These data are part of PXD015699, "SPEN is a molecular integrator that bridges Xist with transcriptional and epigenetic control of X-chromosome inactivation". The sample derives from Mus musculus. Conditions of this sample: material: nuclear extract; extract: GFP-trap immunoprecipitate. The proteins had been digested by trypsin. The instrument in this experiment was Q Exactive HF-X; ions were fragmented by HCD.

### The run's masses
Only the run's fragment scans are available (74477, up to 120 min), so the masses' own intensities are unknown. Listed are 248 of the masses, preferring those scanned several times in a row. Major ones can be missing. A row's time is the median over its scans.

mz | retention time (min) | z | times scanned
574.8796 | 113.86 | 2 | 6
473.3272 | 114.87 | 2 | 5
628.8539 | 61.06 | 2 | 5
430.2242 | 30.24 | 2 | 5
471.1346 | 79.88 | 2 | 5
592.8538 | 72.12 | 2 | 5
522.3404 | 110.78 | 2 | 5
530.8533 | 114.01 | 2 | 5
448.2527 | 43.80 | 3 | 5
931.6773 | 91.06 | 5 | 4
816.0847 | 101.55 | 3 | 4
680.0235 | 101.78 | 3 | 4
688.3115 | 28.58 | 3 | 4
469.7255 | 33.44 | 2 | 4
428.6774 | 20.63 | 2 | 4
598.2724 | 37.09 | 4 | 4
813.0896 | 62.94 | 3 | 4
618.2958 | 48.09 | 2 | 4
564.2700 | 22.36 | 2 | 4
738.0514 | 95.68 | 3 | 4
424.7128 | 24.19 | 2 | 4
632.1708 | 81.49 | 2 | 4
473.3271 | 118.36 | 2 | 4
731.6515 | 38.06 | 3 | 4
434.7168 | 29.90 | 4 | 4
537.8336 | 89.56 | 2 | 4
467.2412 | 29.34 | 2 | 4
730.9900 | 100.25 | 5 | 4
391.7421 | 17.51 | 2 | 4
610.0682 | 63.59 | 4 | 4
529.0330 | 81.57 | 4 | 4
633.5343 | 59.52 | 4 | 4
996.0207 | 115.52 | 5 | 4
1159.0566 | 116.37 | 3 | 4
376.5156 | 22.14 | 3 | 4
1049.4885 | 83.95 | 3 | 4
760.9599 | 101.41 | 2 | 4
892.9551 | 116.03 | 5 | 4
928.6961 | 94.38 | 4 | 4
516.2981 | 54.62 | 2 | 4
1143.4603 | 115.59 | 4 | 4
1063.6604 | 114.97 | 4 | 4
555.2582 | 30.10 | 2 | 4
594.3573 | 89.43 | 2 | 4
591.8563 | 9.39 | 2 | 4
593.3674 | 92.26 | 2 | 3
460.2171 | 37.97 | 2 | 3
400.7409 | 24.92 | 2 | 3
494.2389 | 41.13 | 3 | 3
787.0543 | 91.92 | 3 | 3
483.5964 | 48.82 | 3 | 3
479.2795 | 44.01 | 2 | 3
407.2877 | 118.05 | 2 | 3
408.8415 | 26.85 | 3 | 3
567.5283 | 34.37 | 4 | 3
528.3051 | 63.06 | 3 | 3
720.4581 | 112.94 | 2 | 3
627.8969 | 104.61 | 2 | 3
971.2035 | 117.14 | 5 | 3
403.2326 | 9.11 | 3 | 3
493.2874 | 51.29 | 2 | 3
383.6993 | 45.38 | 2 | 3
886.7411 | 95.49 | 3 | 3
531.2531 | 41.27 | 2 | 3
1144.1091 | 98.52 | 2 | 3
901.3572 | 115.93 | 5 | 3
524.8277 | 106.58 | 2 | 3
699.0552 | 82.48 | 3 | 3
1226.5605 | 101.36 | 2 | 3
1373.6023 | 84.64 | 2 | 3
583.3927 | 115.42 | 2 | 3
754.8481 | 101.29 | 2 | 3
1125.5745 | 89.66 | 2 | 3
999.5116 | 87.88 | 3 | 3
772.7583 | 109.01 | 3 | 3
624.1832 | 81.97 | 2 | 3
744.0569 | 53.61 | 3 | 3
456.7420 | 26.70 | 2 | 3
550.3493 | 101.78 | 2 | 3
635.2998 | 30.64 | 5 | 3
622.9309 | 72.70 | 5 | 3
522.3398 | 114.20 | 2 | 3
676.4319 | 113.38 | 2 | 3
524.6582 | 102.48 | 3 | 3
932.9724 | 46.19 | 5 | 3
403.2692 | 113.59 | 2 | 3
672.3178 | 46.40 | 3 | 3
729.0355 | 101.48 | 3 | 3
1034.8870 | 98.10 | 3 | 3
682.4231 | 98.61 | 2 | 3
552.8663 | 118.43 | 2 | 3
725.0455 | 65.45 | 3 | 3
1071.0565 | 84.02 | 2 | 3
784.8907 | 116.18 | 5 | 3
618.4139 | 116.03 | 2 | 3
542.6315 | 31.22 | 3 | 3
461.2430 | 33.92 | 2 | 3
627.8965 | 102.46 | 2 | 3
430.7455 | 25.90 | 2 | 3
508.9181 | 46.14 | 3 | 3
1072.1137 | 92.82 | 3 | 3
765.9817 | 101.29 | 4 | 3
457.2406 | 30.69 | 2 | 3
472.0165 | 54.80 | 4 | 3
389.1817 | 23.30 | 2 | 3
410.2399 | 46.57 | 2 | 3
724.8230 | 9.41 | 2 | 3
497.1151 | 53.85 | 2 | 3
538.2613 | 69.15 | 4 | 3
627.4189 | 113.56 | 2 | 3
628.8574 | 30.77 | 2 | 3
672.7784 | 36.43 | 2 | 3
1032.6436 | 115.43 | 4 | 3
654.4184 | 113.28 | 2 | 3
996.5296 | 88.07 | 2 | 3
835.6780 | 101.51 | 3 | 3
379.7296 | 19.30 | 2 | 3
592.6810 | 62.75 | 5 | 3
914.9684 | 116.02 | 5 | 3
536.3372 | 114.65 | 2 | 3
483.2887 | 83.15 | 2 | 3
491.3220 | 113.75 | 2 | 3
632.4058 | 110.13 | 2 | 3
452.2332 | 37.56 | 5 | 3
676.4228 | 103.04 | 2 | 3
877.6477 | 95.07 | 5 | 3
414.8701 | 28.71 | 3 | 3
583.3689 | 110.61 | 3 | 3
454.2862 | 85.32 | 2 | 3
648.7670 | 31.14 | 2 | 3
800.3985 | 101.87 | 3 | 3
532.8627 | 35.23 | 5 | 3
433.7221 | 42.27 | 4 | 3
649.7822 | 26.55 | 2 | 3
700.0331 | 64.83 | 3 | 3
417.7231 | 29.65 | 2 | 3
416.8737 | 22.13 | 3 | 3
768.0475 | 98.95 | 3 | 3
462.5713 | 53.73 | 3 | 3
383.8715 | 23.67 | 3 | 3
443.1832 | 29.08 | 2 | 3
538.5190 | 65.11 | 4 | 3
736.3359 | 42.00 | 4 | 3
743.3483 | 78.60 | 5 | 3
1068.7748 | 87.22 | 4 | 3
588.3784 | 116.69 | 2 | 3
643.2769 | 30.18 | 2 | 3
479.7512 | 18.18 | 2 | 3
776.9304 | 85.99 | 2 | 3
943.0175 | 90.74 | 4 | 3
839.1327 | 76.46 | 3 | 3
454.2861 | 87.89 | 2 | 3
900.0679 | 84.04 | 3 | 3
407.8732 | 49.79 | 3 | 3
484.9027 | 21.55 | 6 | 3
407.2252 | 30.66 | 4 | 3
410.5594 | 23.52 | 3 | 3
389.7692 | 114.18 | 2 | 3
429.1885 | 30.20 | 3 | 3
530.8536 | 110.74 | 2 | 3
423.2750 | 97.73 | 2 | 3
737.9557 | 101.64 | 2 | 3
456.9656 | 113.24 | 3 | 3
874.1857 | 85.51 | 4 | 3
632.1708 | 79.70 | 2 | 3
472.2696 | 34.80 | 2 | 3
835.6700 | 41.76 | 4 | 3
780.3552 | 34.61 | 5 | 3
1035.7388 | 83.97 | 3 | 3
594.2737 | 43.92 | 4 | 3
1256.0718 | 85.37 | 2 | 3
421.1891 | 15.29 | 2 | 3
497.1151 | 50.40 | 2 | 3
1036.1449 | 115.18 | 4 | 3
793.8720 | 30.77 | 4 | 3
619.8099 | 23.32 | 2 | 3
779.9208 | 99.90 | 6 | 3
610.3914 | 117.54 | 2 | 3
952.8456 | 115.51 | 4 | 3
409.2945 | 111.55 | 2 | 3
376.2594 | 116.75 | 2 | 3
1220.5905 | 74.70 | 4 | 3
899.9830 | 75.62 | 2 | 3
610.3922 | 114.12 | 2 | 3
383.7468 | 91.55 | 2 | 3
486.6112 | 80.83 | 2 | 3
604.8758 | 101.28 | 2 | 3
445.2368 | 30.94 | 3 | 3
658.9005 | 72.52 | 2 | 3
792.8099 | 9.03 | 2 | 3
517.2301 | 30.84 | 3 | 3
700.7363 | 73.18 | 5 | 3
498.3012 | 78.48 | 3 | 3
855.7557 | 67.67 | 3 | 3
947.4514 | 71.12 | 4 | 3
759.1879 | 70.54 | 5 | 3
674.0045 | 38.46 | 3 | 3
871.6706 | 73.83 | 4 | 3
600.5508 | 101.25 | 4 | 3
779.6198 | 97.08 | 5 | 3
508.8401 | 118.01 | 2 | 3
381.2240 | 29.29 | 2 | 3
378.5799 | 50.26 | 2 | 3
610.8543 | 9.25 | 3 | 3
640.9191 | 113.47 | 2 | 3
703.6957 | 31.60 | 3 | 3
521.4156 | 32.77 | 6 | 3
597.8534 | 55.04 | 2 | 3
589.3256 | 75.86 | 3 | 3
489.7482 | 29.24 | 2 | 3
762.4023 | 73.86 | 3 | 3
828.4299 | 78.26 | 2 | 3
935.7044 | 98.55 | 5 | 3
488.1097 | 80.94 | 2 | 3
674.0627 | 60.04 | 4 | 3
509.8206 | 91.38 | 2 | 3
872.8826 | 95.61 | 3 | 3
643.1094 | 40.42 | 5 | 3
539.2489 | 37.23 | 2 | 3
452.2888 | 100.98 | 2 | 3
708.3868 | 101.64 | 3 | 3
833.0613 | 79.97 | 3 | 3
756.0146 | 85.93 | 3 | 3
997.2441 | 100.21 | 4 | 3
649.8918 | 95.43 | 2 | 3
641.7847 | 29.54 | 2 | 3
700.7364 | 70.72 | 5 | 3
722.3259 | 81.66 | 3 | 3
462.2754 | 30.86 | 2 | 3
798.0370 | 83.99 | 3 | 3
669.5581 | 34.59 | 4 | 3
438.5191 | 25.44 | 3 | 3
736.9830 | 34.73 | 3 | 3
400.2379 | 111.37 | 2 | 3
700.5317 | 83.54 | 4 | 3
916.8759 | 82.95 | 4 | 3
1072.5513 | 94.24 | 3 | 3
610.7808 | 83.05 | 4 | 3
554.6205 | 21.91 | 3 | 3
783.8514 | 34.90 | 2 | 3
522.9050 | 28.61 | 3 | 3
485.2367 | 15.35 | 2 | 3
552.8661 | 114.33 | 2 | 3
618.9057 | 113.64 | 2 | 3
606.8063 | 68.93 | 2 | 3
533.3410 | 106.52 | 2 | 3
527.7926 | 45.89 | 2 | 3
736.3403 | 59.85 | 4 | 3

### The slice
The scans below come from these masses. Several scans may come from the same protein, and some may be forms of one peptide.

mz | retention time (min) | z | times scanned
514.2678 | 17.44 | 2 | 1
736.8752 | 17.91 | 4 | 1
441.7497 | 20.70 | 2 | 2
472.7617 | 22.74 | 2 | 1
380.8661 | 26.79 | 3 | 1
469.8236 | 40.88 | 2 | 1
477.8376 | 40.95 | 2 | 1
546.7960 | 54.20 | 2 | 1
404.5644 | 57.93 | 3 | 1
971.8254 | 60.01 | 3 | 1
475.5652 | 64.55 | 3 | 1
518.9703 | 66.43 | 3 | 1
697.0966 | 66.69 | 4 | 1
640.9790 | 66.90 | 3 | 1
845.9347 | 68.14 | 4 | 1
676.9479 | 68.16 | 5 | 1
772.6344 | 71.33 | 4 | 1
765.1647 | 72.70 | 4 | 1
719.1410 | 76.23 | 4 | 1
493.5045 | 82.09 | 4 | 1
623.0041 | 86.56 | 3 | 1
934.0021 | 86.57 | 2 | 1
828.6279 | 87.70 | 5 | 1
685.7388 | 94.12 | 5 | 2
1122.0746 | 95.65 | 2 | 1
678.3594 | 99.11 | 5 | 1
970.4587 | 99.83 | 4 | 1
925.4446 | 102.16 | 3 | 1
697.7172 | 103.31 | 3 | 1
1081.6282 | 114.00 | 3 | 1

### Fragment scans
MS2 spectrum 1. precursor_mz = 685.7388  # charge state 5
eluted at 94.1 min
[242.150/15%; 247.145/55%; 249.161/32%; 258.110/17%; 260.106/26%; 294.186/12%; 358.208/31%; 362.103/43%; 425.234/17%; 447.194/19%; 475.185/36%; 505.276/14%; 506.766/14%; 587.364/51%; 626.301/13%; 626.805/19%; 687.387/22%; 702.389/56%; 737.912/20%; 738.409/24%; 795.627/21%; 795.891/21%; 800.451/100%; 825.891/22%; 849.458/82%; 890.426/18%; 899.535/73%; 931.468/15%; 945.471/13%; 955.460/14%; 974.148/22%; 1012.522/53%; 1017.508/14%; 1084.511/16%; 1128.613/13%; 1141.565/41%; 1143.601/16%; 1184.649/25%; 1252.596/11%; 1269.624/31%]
Likeliest peptide: FVMQEEFSRDGKALEQFLQEYFDGNLKR
Probability: 90%
What each peak is: 587.364 -> y5 | 294.186 -> y5 2+ | 702.389 -> y6 | 849.458 -> y7 | 425.234 -> y7 2+ | 1012.522 -> y8 | 506.766 -> y8 2+ | 1141.565 -> y9 | 1269.624 -> y10 | 247.145 -> b2 | 1252.596 -> y10-NH3 | 626.805 -> y10-NH3 2+

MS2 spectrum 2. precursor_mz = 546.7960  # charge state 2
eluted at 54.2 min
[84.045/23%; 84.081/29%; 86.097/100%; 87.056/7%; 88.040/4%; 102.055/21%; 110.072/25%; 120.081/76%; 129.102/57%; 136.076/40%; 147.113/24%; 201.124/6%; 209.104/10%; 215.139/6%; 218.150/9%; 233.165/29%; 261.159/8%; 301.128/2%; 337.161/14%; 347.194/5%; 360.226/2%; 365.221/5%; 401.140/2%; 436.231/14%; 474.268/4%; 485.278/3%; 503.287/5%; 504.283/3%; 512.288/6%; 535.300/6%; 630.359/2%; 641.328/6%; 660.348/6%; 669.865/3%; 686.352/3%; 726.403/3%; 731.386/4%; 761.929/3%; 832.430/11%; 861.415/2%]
Likeliest peptide: FLTAWNNVK
Probability: 99%
What each peak is: 147.113 -> y1 | 360.226 -> y3 | 474.268 -> y4 | 660.348 -> y5 | 731.386 -> y6 | 832.430 -> y7 | 261.159 -> b2 | 129.102 -> y1-H2O | 233.165 -> a2 | 215.139 -> int. LT | 301.128 -> int. WN | 84.081 -> imm K-NH3 | 86.097 -> imm L/I | 87.056 -> imm N | 120.081 -> imm F
Looks chimeric with: AHQVVEDGYEFFAK [z=3] - 209.104 -> b2 | 218.150 -> y2 | 337.161 -> b3 | 365.221 -> y3 | 436.231 -> b4 | 512.288 -> y4 | 535.300 -> b5 | 641.328 -> y5 | 861.415 -> y7

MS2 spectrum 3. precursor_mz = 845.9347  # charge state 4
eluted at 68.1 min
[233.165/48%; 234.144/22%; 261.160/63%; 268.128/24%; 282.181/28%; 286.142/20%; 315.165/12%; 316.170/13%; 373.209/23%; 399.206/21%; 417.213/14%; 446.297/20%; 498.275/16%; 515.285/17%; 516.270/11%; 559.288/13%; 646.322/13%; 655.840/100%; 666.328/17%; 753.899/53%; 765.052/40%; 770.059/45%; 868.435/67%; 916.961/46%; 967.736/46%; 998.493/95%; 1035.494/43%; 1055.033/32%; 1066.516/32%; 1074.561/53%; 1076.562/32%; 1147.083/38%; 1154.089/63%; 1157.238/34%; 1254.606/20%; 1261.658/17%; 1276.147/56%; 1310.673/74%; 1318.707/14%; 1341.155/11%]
Likeliest peptide: ALMTVGKEPFPTIYVDSQKENERWDVISK
Probability: 90%
What each peak is: 234.144 -> y2 | 446.297 -> y4 | 916.961 -> y15 2+ | 998.493 -> y16 2+ | 1055.033 -> y17 2+ | 1154.089 -> y19 2+ | 1276.147 -> y21 2+ | 316.170 -> b3 | 417.213 -> b4 | 1074.561 -> b10 | 399.206 -> b4-H2O | 498.275 -> b5-H2O | 315.165 -> int. GKE
Looks chimeric with: ALPVPHFDTINLPEK [z=2] - 282.181 -> b3 | 373.209 -> y3 | 1076.562 -> y9 | 1310.673 -> y11

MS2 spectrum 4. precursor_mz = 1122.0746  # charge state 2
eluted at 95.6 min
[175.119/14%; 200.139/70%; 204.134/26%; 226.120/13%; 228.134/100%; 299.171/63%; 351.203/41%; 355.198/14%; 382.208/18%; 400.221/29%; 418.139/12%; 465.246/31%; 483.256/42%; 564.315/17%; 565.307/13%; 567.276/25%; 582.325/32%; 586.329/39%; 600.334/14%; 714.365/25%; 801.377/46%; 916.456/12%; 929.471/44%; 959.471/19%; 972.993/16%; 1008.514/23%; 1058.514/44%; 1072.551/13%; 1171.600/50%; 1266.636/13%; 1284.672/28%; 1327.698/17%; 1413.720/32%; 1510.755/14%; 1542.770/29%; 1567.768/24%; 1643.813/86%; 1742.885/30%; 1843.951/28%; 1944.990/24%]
Likeliest peptide: NLATTVTEEILEKSFSEFGK
Probability: 99%
What each peak is: 204.134 -> y2 | 351.203 -> y3 | 567.276 -> y5 | 801.377 -> y7 | 929.471 -> y8 | 1058.514 -> y9 | 1171.600 -> y10 | 1284.672 -> y11 | 1413.720 -> y12 | 1542.770 -> y13 | 1643.813 -> y14 | 1742.885 -> y15 | 1944.990 -> y17 | 972.993 -> y17 2+ | 1008.514 -> y18 2+ | 228.134 -> b2 | 299.171 -> b3 | 400.221 -> b4 | 600.334 -> b6 | 959.471 -> b9 | 1072.551 -> b10 | 382.208 -> b4-H2O | 483.256 -> b5-H2O | 582.325 -> b6-H2O | 200.139 -> a2

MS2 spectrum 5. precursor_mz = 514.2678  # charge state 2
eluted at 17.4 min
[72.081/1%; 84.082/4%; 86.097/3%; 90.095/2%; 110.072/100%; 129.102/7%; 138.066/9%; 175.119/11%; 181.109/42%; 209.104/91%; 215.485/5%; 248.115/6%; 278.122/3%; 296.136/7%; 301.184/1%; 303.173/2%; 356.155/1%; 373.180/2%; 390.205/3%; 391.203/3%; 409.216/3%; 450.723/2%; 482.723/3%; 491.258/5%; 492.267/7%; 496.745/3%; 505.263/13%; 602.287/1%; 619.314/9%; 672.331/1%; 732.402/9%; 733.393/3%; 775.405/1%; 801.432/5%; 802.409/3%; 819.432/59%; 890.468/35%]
Likeliest peptide: HASLQTSQR
Probability: 99%
What each peak is: 175.119 -> y1 | 303.173 -> y2 | 390.205 -> y3 | 491.258 -> y4 | 619.314 -> y5 | 732.402 -> y6 | 819.432 -> y7 | 890.468 -> y8 | 209.104 -> b2 | 296.136 -> b3 | 409.216 -> b4 | 373.180 -> y3-NH3 | 602.287 -> y5-NH3 | 801.432 -> y7-H2O | 802.409 -> y7-NH3 | 278.122 -> b3-H2O | 391.203 -> b4-H2O | 181.109 -> a2 | 505.263 -> parent-H2O 2+ | 86.097 -> imm L/I | 110.072 -> imm H

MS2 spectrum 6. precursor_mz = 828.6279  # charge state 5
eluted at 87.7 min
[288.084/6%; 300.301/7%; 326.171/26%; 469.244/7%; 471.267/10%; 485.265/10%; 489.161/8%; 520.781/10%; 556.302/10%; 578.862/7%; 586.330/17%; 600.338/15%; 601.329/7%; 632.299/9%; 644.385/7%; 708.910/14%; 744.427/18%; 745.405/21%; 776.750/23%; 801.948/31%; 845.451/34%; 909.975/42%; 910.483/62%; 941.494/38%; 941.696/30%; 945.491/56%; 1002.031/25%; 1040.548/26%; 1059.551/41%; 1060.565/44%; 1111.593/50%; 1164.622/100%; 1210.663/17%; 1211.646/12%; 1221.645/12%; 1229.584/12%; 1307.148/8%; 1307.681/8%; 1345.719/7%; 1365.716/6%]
Likeliest peptide: YLLSHGANIAAVNSDGDLPLDLAESDAMEGLLKAEITRR
Probability: 90%
What each peak is: 578.862 -> y10 2+ | 708.910 -> y12 2+ | 744.427 -> y13 2+ | 801.948 -> y14 2+ | 845.451 -> y15 2+ | 909.975 -> y16 2+ | 945.491 -> y17 2+ | 1002.031 -> y18 2+ | 1059.551 -> y19 2+ | 1164.622 -> y21 2+ | 776.750 -> y21 3+ | 485.265 -> b9 2+ | 1040.548 -> b10 | 520.781 -> b10 2+ | 1111.593 -> b11 | 556.302 -> b11 2+ | 1210.663 -> b12 | 1307.681 -> b13-NH3 | 288.084 -> int. DGD | 326.171 -> int. DLP | 910.483 -> y16 2+ 13C

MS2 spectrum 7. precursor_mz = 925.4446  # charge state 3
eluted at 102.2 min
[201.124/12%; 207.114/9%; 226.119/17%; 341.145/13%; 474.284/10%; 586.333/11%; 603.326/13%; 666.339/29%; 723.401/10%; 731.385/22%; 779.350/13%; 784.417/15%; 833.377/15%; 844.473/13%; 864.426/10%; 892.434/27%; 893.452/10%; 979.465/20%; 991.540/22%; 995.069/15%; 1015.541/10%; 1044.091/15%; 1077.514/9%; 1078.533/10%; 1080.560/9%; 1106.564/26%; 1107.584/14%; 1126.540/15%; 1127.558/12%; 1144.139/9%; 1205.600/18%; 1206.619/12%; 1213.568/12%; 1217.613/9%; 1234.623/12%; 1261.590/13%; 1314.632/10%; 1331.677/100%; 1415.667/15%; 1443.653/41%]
Likeliest peptide: TQRDFMLSFSTEPQDFIQEWLR
Probability: 99%
What each peak is: 474.284 -> y3 | 603.326 -> y4 | 731.385 -> y5 | 844.473 -> y6 | 991.540 -> y7 | 1106.564 -> y8 | 1234.623 -> y9 | 1331.677 -> y10 | 666.339 -> y10 2+ | 779.350 -> b6 | 892.434 -> b7 | 979.465 -> b8 | 1126.540 -> b9 | 1213.568 -> b10 | 1314.632 -> b11 | 1443.653 -> b12 | 1077.514 -> b18-H2O 2+ | 1415.667 -> a12 | 201.124 -> int. LS | 226.119 -> int. PQ | 341.145 -> int. PQD

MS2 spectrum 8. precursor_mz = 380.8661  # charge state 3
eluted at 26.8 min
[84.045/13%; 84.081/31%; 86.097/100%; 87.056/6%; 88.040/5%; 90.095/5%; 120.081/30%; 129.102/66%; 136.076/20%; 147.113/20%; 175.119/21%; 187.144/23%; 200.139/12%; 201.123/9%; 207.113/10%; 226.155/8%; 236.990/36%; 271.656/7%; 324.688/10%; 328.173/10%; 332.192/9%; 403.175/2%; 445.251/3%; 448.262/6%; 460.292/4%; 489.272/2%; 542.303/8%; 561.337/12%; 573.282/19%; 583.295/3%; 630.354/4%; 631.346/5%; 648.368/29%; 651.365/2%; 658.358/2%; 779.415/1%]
Likeliest peptide: not identified

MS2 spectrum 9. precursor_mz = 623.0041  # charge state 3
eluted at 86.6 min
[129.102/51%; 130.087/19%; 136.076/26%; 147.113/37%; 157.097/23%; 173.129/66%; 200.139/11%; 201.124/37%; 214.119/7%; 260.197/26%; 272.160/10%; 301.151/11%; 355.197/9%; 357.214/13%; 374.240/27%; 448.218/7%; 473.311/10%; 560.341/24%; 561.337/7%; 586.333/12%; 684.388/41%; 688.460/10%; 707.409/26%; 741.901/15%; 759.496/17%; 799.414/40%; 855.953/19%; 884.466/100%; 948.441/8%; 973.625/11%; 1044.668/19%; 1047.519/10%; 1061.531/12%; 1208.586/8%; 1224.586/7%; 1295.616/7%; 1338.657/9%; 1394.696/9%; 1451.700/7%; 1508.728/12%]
Likeliest peptide: VGIDDVREYLFSVNIK
Probability: 99%
What each peak is: 147.113 -> y1 | 260.197 -> y2 | 374.240 -> y3 | 473.311 -> y4 | 560.341 -> y5 | 707.409 -> y6 | 684.388 -> y11 2+ | 741.901 -> y12 2+ | 799.414 -> y13 2+ | 855.953 -> y14 2+ | 884.466 -> y15 2+ | 157.097 -> b2 | 1047.519 -> b9 | 1394.696 -> b12 | 130.087 -> y1-NH3 | 357.214 -> y3-NH3 | 272.160 -> y5-NH3 2+ | 129.102 -> a2 | 214.119 -> int. VN | 301.151 -> int. SVN | 448.218 -> int. FSVN | 136.076 -> imm Y

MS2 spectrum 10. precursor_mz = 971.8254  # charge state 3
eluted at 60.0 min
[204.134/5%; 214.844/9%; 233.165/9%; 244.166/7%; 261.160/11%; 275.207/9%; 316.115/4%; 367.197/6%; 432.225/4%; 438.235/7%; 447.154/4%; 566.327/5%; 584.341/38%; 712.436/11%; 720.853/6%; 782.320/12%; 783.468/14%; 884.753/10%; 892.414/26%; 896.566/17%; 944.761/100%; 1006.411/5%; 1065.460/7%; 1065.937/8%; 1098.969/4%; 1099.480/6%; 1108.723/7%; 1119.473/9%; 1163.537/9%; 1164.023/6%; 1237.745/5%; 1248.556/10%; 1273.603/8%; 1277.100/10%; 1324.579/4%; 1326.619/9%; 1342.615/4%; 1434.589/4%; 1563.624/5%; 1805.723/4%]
Likeliest peptide: AMDEMNGKEIEGEEIEIVLAKPPDKK
Probability: 90%
What each peak is: 275.207 -> y2 | 584.341 -> y5 | 712.436 -> y6 | 783.468 -> y7 | 896.566 -> y8 | 1108.723 -> y10 | 1237.745 -> y11 | 447.154 -> b4 | 1006.411 -> b9 | 1119.473 -> b10 | 1434.589 -> b13 | 1563.624 -> b14 | 782.320 -> b14 2+ | 1805.723 -> b16 | 566.327 -> y5-H2O | 316.115 -> int. EGE | 438.235 -> int. KPPD

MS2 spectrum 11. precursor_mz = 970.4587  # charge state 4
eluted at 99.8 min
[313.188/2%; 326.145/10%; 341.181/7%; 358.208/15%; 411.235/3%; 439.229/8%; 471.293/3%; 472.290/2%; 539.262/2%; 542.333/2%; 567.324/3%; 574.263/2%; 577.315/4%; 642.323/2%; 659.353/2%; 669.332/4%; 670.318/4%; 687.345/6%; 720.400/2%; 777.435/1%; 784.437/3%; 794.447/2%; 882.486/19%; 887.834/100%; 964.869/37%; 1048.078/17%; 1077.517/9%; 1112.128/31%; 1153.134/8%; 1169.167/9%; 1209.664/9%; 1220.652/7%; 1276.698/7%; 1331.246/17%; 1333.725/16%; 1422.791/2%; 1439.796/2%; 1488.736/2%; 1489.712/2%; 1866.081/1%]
Likeliest peptide: none found

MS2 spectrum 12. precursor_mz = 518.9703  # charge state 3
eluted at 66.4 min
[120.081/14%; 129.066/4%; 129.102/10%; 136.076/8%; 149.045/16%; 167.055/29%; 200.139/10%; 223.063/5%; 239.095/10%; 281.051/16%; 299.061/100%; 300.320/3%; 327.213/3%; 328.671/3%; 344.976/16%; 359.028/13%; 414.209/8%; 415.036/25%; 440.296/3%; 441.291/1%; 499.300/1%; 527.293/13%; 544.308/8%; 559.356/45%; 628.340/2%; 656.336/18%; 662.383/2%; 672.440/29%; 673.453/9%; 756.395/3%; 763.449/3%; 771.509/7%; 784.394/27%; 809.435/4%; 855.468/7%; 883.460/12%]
Likeliest peptide: RQELEQVLGIRLT
Probability: 99%
What each peak is: 559.356 -> y5 | 672.440 -> y6 | 771.509 -> y7 | 414.209 -> b3 | 527.293 -> b4 | 656.336 -> b5 | 328.671 -> b5 2+ | 784.394 -> b6 | 883.460 -> b7 | 499.300 -> a4 | 628.340 -> a5 | 756.395 -> a6 | 855.468 -> a7 | 327.213 -> int. GIR | 440.296 -> int. LGIR

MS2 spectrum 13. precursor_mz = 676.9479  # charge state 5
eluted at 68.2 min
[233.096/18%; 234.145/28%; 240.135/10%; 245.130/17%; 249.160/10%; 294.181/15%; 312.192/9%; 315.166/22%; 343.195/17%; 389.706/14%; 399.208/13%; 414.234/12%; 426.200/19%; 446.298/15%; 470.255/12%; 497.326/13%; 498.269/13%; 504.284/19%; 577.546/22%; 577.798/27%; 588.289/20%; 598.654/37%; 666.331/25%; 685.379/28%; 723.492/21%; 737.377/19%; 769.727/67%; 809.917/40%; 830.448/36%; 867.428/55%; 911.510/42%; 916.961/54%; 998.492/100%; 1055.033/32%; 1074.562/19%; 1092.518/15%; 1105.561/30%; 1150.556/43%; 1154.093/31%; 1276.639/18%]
Same neutral mass as scan 3, at another charge and at about the same time. Recurring here: that scan's b10, y2, y4, y15 2+, y16 2+, y17 2+ and y19 2+.
Likeliest peptide: ALMTVGKEPFPTIYVDSQKENERWDVISK
Probability: 90%
What each peak is: 234.145 -> y2 | 446.298 -> y4 | 809.917 -> y13 2+ | 867.428 -> y14 2+ | 916.961 -> y15 2+ | 998.492 -> y16 2+ | 1055.033 -> y17 2+ | 1105.561 -> y18 2+ | 737.377 -> y18 3+ | 1154.093 -> y19 2+ | 769.727 -> y19 3+ | 830.448 -> b8 | 1074.562 -> b10 | 399.208 -> b4-H2O | 498.269 -> b5-H2O | 577.798 -> b11-NH3 2+ | 233.096 -> int. MT | 245.130 -> int. PF | 294.181 -> int. PTI-H2O | 312.192 -> int. PTI | 315.166 -> int. GKE | 414.234 -> int. VGKE

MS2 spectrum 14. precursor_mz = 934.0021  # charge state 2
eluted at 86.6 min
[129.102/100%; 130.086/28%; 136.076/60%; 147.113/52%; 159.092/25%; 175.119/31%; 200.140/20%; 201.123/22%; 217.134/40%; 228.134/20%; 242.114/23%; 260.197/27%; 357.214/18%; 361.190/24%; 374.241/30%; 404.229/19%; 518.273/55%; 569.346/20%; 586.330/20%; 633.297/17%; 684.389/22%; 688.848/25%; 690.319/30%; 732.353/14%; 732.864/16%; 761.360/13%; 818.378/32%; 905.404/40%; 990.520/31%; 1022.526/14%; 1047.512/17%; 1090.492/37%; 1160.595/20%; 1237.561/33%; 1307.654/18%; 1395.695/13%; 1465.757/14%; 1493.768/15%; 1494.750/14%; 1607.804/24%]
Same neutral mass as scan 9, at another charge and at about the same time. Recurring here: that scan's b9, y1, y2, y3 and y11 2+.
Likeliest peptide: VGIDDVREYLFSVNIK
Probability: 90%
What each peak is: 147.113 -> y1 | 260.197 -> y2 | 374.241 -> y3 | 684.389 -> y11 2+ | 1047.512 -> b9 | 1160.595 -> b10 | 1307.654 -> b11 | 1493.768 -> b13 | 1607.804 -> b14 | 130.086 -> y1-NH3 | 357.214 -> y3-NH3 | 1465.757 -> y12-NH3 | 688.848 -> b12-H2O 2+ | 129.102 -> a2 | 200.140 -> int. NI-CO | 228.134 -> int. NI | 136.076 -> imm Y

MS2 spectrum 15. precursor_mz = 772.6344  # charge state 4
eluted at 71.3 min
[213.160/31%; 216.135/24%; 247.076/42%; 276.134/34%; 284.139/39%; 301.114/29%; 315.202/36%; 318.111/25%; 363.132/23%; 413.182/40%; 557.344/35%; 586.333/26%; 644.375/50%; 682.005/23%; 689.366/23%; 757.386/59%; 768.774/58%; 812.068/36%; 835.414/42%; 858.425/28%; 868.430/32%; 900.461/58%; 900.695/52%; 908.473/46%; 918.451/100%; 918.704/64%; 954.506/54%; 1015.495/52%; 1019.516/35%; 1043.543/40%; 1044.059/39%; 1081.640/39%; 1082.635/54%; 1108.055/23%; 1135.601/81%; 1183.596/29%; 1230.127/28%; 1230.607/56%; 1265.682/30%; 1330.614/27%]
Likeliest peptide: MDATANDVPSPYEVKGFPTIYFSPANKK
Probability: 90%
What each peak is: 557.344 -> y5 | 644.375 -> y6 | 954.506 -> y8 | 1265.682 -> y11 | 1043.543 -> y18 2+ | 1135.601 -> y20 2+ | 757.386 -> y20 3+ | 247.076 -> b2 | 318.111 -> b3 | 301.114 -> int. AND

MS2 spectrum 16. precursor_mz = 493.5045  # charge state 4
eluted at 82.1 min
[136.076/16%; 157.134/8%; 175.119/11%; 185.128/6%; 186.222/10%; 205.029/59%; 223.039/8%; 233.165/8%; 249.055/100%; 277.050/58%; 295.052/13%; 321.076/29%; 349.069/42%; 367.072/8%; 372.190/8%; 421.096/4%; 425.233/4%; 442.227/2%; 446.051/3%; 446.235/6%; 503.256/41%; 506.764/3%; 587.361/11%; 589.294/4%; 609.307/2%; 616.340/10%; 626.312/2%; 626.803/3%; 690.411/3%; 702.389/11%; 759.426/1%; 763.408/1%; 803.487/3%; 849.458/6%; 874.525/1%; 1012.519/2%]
Relative to scan 1, the neutral mass is about 1453.67 Da lighter. Recurring here: that scan's y5, y7, y7 2+, y8 and y8 2+.
Likeliest peptide: ALEQFLQEYFDGNLKR
Probability: 99%
What each peak is: 175.119 -> y1 | 587.361 -> y5 | 849.458 -> y7 | 425.233 -> y7 2+ | 1012.519 -> y8 | 506.764 -> y8 2+ | 185.128 -> b2 | 442.227 -> b4 | 589.294 -> b5 | 702.389 -> b6 | 626.312 -> y10-H2O 2+ | 626.803 -> y10-NH3 2+ | 157.134 -> a2 | 136.076 -> imm Y

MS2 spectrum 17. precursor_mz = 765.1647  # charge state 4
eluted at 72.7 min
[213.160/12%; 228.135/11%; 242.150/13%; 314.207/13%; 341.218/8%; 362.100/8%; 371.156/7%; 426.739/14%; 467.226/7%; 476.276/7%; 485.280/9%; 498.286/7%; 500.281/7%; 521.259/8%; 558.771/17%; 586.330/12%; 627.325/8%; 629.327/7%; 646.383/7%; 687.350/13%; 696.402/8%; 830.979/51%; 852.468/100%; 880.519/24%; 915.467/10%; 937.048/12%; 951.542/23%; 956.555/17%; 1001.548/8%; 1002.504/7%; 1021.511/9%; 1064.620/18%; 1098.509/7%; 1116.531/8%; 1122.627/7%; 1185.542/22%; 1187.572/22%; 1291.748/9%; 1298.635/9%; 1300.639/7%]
Likeliest peptide: TVIWEEGPSGELVIQQNLLVPKESHVR
Probability: 90%
What each peak is: 498.286 -> y4 | 627.325 -> y5 | 852.468 -> y7 | 426.739 -> y7 2+ | 951.542 -> y8 | 476.276 -> y8 2+ | 1064.620 -> y9 | 1291.748 -> y11 | 646.383 -> y11 2+ | 830.979 -> y14 2+ | 880.519 -> y15 2+ | 937.048 -> y16 2+ | 915.467 -> y24 3+ | 314.207 -> b3 | 500.281 -> b4 | 629.327 -> b5 | 1185.542 -> b11 | 1298.635 -> b12 | 213.160 -> int. VI | 228.135 -> int. NL | 242.150 -> int. IQ | 341.218 -> int. VIQ | 371.156 -> int. EGPS

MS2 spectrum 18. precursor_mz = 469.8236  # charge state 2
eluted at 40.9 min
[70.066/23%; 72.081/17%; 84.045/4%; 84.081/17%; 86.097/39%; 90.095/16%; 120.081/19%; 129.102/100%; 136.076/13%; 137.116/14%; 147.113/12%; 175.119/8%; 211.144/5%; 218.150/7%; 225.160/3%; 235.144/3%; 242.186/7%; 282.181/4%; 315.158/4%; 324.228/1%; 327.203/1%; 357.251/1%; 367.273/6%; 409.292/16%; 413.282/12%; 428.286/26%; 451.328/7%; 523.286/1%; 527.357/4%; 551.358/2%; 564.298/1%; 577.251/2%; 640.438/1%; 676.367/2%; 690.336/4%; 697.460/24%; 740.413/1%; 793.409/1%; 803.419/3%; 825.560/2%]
Likeliest peptide: LKGIVPLAK
Probability: 99%
What each peak is: 147.113 -> y1 | 218.150 -> y2 | 428.286 -> y4 | 527.357 -> y5 | 640.438 -> y6 | 697.460 -> y7 | 825.560 -> y8 | 413.282 -> y8 2+ | 242.186 -> b2 | 129.102 -> y1-H2O | 225.160 -> b2-NH3 | 282.181 -> b3-NH3 | 211.144 -> int. PL | 70.066 -> imm P | 72.081 -> imm V | 84.081 -> imm K-NH3 | 86.097 -> imm L/I

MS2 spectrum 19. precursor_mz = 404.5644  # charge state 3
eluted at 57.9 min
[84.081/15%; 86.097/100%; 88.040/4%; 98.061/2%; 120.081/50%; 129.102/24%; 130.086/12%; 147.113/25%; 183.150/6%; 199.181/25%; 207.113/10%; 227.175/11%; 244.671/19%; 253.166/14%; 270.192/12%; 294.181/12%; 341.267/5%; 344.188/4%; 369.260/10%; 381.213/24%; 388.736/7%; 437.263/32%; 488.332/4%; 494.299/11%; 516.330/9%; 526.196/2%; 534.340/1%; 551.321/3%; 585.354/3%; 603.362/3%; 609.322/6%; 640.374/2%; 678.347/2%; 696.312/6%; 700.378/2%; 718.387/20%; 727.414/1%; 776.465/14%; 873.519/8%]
Likeliest peptide: LRVFSDLSFK
Probability: 99%
What each peak is: 147.113 -> y1 | 294.181 -> y2 | 381.213 -> y3 | 494.299 -> y4 | 609.322 -> y5 | 270.192 -> b2 | 369.260 -> b3 | 516.330 -> b4 | 603.362 -> b5 | 718.387 -> b6 | 129.102 -> y1-H2O | 130.086 -> y1-NH3 | 678.347 -> y6-H2O | 253.166 -> b2-NH3 | 585.354 -> b5-H2O | 700.378 -> b6-H2O | 341.267 -> a3 | 488.332 -> a4 | 84.081 -> imm K-NH3 | 86.097 -> imm L/I | 88.040 -> imm D | 120.081 -> imm F

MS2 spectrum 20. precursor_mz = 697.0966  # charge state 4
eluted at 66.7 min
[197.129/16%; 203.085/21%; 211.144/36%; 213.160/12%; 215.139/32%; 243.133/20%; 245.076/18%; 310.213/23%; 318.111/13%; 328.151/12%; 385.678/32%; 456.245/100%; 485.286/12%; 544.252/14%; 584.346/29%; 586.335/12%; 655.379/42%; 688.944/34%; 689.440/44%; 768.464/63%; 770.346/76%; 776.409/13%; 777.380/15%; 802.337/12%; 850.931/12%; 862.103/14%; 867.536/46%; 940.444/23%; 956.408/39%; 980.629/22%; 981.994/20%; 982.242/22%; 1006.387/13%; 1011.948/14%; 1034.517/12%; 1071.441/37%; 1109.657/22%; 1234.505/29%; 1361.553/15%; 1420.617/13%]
Compared with scan 10, this peptide measures about 128.10 Da lighter. Moved by the same mass: scan 10's y5 to 456.245 (y4 here), y6 to 584.346 (y5 here), y7 to 655.379 (y6 here), y8 to 768.464 (y7 here), y11 to 1109.657 (y10 here).
Likeliest peptide: AMDEMNGKEIEGEEIEIVLAKPPDK
Probability: 90%
What each peak is: 456.245 -> y4 | 584.346 -> y5 | 655.379 -> y6 | 768.464 -> y7 | 867.536 -> y8 | 1109.657 -> y10 | 203.085 -> b2 | 318.111 -> b3 | 1006.387 -> b9 | 777.380 -> b21 3+

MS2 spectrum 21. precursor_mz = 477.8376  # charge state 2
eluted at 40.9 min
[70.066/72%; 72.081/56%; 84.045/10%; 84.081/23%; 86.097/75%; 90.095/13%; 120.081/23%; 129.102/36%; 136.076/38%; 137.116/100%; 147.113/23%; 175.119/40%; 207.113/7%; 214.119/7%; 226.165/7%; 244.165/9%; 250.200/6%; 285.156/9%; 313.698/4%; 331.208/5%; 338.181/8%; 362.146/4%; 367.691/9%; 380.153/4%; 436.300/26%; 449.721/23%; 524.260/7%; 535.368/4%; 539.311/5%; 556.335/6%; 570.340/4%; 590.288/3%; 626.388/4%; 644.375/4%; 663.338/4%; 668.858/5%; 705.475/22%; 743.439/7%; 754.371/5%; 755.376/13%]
Likeliest peptide: LK(+8)GIVPLAK(+8)
Probability: 30%
What each peak is: 226.165 -> y2 | 436.300 -> y4 | 535.368 -> y5 | 705.475 -> y7 | 250.200 -> b2 | 137.116 -> y1-H2O | 70.066 -> imm P | 72.081 -> imm V | 86.097 -> imm L/I

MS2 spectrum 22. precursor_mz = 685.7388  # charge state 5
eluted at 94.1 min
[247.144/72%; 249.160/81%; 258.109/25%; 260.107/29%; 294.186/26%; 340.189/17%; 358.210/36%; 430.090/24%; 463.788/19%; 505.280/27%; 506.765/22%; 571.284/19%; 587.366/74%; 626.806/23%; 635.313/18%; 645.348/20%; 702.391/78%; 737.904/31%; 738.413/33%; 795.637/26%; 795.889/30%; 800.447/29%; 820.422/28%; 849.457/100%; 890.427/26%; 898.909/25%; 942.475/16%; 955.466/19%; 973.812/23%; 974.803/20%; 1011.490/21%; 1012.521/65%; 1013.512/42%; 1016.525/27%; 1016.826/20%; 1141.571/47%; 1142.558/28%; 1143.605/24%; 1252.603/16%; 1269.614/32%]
The same precursor as scan 1 and at about the same time. The peaks in common include scan 1's y5, y5 2+, y6, y7, y8, y8 2+, y9 and y10.
Likeliest peptide: FVMQEEFSRDGKALEQFLQEYFDGNLKR
Probability: 90%
What each peak is: 587.366 -> y5 | 294.186 -> y5 2+ | 702.391 -> y6 | 849.457 -> y7 | 1012.521 -> y8 | 506.765 -> y8 2+ | 1141.571 -> y9 | 571.284 -> y9 2+ | 1269.614 -> y10 | 635.313 -> y10 2+ | 973.812 -> y24 3+ | 247.144 -> b2 | 1142.558 -> b19 2+ | 1252.603 -> y10-NH3 | 626.806 -> y10-NH3 2+ | 820.422 -> y13-H2O 2+ | 258.109 -> int. QE | 260.107 -> int. MQ

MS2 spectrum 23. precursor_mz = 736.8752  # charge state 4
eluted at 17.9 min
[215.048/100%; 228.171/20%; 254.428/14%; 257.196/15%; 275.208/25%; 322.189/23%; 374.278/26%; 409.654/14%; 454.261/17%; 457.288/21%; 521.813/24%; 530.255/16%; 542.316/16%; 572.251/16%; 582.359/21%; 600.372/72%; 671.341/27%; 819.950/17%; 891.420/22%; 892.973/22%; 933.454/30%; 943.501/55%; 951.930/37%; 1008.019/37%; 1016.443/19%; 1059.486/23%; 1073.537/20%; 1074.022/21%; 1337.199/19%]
Likeliest peptide: unidentified

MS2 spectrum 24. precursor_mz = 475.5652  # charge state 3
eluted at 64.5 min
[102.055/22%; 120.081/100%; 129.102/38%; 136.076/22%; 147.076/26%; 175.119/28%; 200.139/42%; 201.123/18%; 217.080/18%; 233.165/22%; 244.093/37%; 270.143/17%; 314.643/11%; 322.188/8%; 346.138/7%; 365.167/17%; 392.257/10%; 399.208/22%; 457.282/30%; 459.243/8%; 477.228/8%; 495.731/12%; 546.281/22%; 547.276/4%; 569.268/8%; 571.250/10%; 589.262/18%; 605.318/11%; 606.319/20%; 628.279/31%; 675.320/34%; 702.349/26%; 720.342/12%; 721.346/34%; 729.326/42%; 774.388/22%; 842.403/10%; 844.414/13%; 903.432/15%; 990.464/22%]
Likeliest peptide: SSLFSEVESHFR
Probability: 99%
What each peak is: 175.119 -> y1 | 322.188 -> y2 | 459.243 -> y3 | 546.281 -> y4 | 675.320 -> y5 | 774.388 -> y6 | 903.432 -> y7 | 990.464 -> y8 | 495.731 -> y8 2+ | 569.268 -> y9 2+ | 270.143 -> b3-H2O | 147.076 -> a2 | 102.055 -> imm E | 120.081 -> imm F

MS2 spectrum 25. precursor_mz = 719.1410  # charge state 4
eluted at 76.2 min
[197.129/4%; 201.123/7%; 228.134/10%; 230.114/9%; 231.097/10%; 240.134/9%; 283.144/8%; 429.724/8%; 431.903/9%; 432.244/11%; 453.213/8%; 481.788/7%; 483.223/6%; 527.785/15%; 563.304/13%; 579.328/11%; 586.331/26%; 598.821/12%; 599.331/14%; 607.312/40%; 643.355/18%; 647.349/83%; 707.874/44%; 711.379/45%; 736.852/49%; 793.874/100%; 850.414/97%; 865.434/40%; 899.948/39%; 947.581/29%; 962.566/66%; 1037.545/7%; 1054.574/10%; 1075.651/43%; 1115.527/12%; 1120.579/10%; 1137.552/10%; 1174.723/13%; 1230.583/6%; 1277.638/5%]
Likeliest peptide: ISAIHILDVLVLNGSDVREQHFNQR
Probability: 90%
What each peak is: 607.312 -> y9 2+ | 736.852 -> y12 2+ | 793.874 -> y13 2+ | 850.414 -> y14 2+ | 899.948 -> y15 2+ | 201.123 -> b2 | 962.566 -> b9 | 481.788 -> b9 2+ | 1075.651 -> b10 | 1174.723 -> b11 | 228.134 -> int. LN

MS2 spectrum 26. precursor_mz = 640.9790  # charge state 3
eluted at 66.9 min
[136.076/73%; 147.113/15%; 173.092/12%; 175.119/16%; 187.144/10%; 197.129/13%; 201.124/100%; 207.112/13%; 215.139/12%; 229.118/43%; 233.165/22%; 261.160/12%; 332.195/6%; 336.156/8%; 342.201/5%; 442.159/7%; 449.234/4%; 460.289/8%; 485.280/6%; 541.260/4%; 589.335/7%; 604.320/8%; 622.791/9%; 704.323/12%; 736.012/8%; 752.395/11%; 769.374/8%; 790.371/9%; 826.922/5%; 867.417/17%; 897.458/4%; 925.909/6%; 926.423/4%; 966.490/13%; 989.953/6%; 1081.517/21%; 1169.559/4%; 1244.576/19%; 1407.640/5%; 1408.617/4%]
Likeliest peptide: DLLTAYYDVDYEKNAK
Probability: 99%
What each peak is: 147.113 -> y1 | 332.195 -> y3 | 460.289 -> y4 | 589.335 -> y5 | 752.395 -> y6 | 867.417 -> y7 | 966.490 -> y8 | 1081.517 -> y9 | 541.260 -> y9 2+ | 1244.576 -> y10 | 622.791 -> y10 2+ | 1407.640 -> y11 | 704.323 -> y11 2+ | 790.371 -> y13 2+ | 229.118 -> b2 | 342.201 -> b3 | 1169.559 -> b10 | 201.124 -> a2 | 173.092 -> int. TA | 187.144 -> int. LT-CO | 197.129 -> int. LT-H2O | 215.139 -> int. LT | 336.156 -> int. TAY | 442.159 -> int. YYD | 136.076 -> imm Y

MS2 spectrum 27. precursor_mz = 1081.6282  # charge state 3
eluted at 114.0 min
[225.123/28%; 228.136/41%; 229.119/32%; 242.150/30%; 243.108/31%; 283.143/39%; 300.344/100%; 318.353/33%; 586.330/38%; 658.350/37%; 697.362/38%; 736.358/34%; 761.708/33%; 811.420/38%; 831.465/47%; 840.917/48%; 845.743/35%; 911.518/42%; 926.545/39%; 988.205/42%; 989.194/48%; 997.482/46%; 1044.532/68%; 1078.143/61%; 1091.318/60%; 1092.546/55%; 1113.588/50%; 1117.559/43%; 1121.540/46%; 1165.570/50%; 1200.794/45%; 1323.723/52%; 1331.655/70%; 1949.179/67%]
Likeliest peptide: no confident match

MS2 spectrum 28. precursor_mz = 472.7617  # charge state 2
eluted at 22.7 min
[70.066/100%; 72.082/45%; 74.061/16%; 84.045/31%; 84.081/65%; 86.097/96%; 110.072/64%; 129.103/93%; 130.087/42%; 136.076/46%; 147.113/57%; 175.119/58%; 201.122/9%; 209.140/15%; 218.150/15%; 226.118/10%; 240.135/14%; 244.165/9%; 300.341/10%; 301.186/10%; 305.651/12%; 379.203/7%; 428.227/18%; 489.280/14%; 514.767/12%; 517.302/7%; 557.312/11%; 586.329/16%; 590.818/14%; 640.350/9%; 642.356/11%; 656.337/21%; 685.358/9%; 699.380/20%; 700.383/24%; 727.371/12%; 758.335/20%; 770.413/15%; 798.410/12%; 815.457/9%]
Likeliest peptide: RGVDVEAAK
Probability: 99%
What each peak is: 147.113 -> y1 | 218.150 -> y2 | 517.302 -> y5 | 428.227 -> b4 | 656.337 -> b6 | 727.371 -> b7 | 798.410 -> b8 | 129.103 -> y1-H2O | 130.087 -> y1-NH3 | 201.122 -> y2-NH3 | 770.413 -> y8-H2O | 699.380 -> a7 | 72.082 -> imm V | 84.045 -> imm E-H2O | 84.081 -> imm K-NH3

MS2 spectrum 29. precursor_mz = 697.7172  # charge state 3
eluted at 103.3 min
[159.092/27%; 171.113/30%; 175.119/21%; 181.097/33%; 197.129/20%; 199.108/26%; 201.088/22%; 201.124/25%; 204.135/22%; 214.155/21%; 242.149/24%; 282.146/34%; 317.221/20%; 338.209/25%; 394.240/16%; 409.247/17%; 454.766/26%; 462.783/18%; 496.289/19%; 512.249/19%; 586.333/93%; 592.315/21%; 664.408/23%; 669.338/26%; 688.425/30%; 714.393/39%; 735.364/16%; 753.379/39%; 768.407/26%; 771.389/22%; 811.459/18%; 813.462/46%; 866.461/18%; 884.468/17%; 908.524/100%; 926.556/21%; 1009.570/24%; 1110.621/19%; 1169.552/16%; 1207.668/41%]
Likeliest peptide: QLLAEESLPTTPFSFILGK
Probability: 99%
What each peak is: 204.135 -> y2 | 317.221 -> y3 | 664.408 -> y6 | 811.459 -> y7 | 908.524 -> y8 | 454.766 -> y8 2+ | 1009.570 -> y9 | 1110.621 -> y10 | 1207.668 -> y11 | 242.149 -> b2 | 771.389 -> b7 | 884.468 -> b8 | 496.289 -> y9-H2O 2+ | 338.209 -> b3-NH3 | 409.247 -> b4-NH3 | 753.379 -> b7-H2O | 866.461 -> b8-H2O | 214.155 -> a2 | 171.113 -> int. LG | 181.097 -> int. PT-H2O | 199.108 -> int. PT | 201.088 -> int. AE | 201.124 -> int. SL | 592.315 -> int. PFSFI

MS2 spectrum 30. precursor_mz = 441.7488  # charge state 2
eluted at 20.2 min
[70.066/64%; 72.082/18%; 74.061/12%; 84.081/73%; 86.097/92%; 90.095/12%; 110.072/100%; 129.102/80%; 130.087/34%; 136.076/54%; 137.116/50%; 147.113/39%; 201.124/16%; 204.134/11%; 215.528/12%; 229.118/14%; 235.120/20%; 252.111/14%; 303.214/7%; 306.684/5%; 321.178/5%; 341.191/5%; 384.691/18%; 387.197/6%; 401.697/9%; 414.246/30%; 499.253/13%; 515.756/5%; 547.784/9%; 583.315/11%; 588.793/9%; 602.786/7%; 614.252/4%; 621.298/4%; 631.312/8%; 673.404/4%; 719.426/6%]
Likeliest peptide: YK(+8)ELGEK(+8)
Probability: 45%
What each peak is: 341.191 -> y3 | 583.315 -> y5 | 719.426 -> y6 | 137.116 -> y1-H2O | 86.097 -> imm L/I | 136.076 -> imm Y

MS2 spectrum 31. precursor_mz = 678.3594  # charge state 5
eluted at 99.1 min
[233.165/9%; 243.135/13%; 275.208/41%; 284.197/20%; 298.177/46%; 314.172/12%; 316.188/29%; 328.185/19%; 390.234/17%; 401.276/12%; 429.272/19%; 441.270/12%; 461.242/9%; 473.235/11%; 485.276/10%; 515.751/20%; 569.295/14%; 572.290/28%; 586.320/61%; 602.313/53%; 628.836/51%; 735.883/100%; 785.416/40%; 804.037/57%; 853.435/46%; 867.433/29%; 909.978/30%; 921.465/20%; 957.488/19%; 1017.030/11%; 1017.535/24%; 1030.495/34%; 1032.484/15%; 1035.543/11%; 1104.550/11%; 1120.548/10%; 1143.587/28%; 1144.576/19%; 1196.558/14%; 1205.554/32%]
Likeliest peptide: TKENILEEFSKVTEGLVDVILYHQPDDKK
Probability: 99%
What each peak is: 275.208 -> y2 | 390.234 -> y3 | 602.313 -> y5 | 867.433 -> y7 | 1030.495 -> y8 | 515.751 -> y8 2+ | 1143.587 -> y9 | 572.290 -> y9 2+ | 628.836 -> y10 2+ | 735.883 -> y12 2+ | 785.416 -> y13 2+ | 473.235 -> b4 | 586.320 -> b5 | 957.488 -> b8 | 1104.550 -> b9 | 853.435 -> b15 2+ | 569.295 -> b15 3+ | 909.978 -> b16 2+ | 1017.030 -> b18 2+ | 243.135 -> int. LE | 314.172 -> int. VDV | 328.185 -> int. LVD | 441.270 -> int. DVIL | 1017.535 -> b18 2+ 13C

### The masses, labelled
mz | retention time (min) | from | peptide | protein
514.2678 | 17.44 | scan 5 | HASLQTSQR | Gemin5
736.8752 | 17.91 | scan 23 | unassigned | -
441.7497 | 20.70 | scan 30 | YK(+8)ELGEK(+8) (only a guess) | Pdia3, if the peptide is right
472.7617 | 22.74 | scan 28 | RGVDVEAAK | Ppp1r12c
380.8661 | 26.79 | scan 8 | unassigned | -
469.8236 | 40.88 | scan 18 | LKGIVPLAK | Pdia3
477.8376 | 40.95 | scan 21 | LK(+8)GIVPLAK(+8) (only a guess) | Pdia3, if the peptide is right
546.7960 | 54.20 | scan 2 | FLTAWNNVK | Atg4d
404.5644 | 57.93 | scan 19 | LRVFSDLSFK | Pramel30
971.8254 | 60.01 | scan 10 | AMDEMNGKEIEGEEIEIVLAKPPDKK | Hnrnpr
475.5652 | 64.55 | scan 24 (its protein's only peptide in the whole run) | SSLFSEVESHFR | Znf280d (rests on one peptide)
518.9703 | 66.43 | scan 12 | RQELEQVLGIRLT | Smarcd2
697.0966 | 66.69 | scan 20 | AMDEMNGKEIEGEEIEIVLAKPPDK | Hnrnpr
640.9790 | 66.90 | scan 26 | DLLTAYYDVDYEKNAK | Pdia3
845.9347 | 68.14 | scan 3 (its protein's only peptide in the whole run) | ALMTVGKEPFPTIYVDSQKENERWDVISK | Nars1 (rests on one peptide)
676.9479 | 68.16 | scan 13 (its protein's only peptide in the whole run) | ALMTVGKEPFPTIYVDSQKENERWDVISK | Nars1 (rests on one peptide)
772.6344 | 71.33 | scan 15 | MDATANDVPSPYEVKGFPTIYFSPANKK | Pdia3
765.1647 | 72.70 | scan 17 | TVIWEEGPSGELVIQQNLLVPKESHVR | Eral1
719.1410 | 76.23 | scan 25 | ISAIHILDVLVLNGSDVREQHFNQR | Cmtr1
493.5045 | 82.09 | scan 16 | ALEQFLQEYFDGNLKR | Pdia3
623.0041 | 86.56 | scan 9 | VGIDDVREYLFSVNIK | Cmtr1
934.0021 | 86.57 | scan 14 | VGIDDVREYLFSVNIK | Cmtr1
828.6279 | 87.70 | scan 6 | YLLSHGANIAAVNSDGDLPLDLAESDAMEGLLKAEITRR | Ppp1r12c
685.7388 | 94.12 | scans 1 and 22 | FVMQEEFSRDGKALEQFLQEYFDGNLKR | Pdia3
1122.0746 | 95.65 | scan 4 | NLATTVTEEILEKSFSEFGK | Hnrnpr
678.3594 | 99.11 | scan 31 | TKENILEEFSKVTEGLVDVILYHQPDDKK | Hnrnpr
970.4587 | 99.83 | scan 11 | unassigned | -
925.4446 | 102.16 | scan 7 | TQRDFMLSFSTEPQDFIQEWLR | Smarcd2
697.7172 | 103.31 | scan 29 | QLLAEESLPTTPFSFILGK | Wdr75
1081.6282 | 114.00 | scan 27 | unassigned | -

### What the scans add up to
- Scans 1, 15, 16, 18, 22 and 26: 5 peptides of Protein disulfide-isomerase A3 (Pdia3, P27773). These scans cover residues 74-82, 259-274, 336-363 and 434-461 of its 505 residues. Scans 21 and 30 may belong here too.
- Scans 4, 10, 20 and 31: 4 peptides of Heterogeneous nuclear ribonucleoprotein Q (Hnrnpr, Q8VHM5). These scans cover residues 258-286, 347-366 and 390-415 of its 632 residues.
- Scans 6 and 28: 2 peptides of Protein phosphatase 1 regulatory subunit 12C (Ppp1r12c, Q3UMT1). These scans cover residues 156-202 of its 782 residues.
- Scans 7 and 12: 2 peptides of SWI/SNF-related matrix-associated actin-dependent regulator of chromatin subfamily D member 2 (Smarcd2, Q99JR8). These scans cover residues 452-473 and 519-531 of its 531 residues.
- Scans 9, 14 and 25: 2 peptides of Cap-specific mRNA (nucleoside-2'-O-)-methyltransferase 1 (Cmtr1, Q9DBC3). These scans cover residues 450-465 and 654-678 of its 837 residues.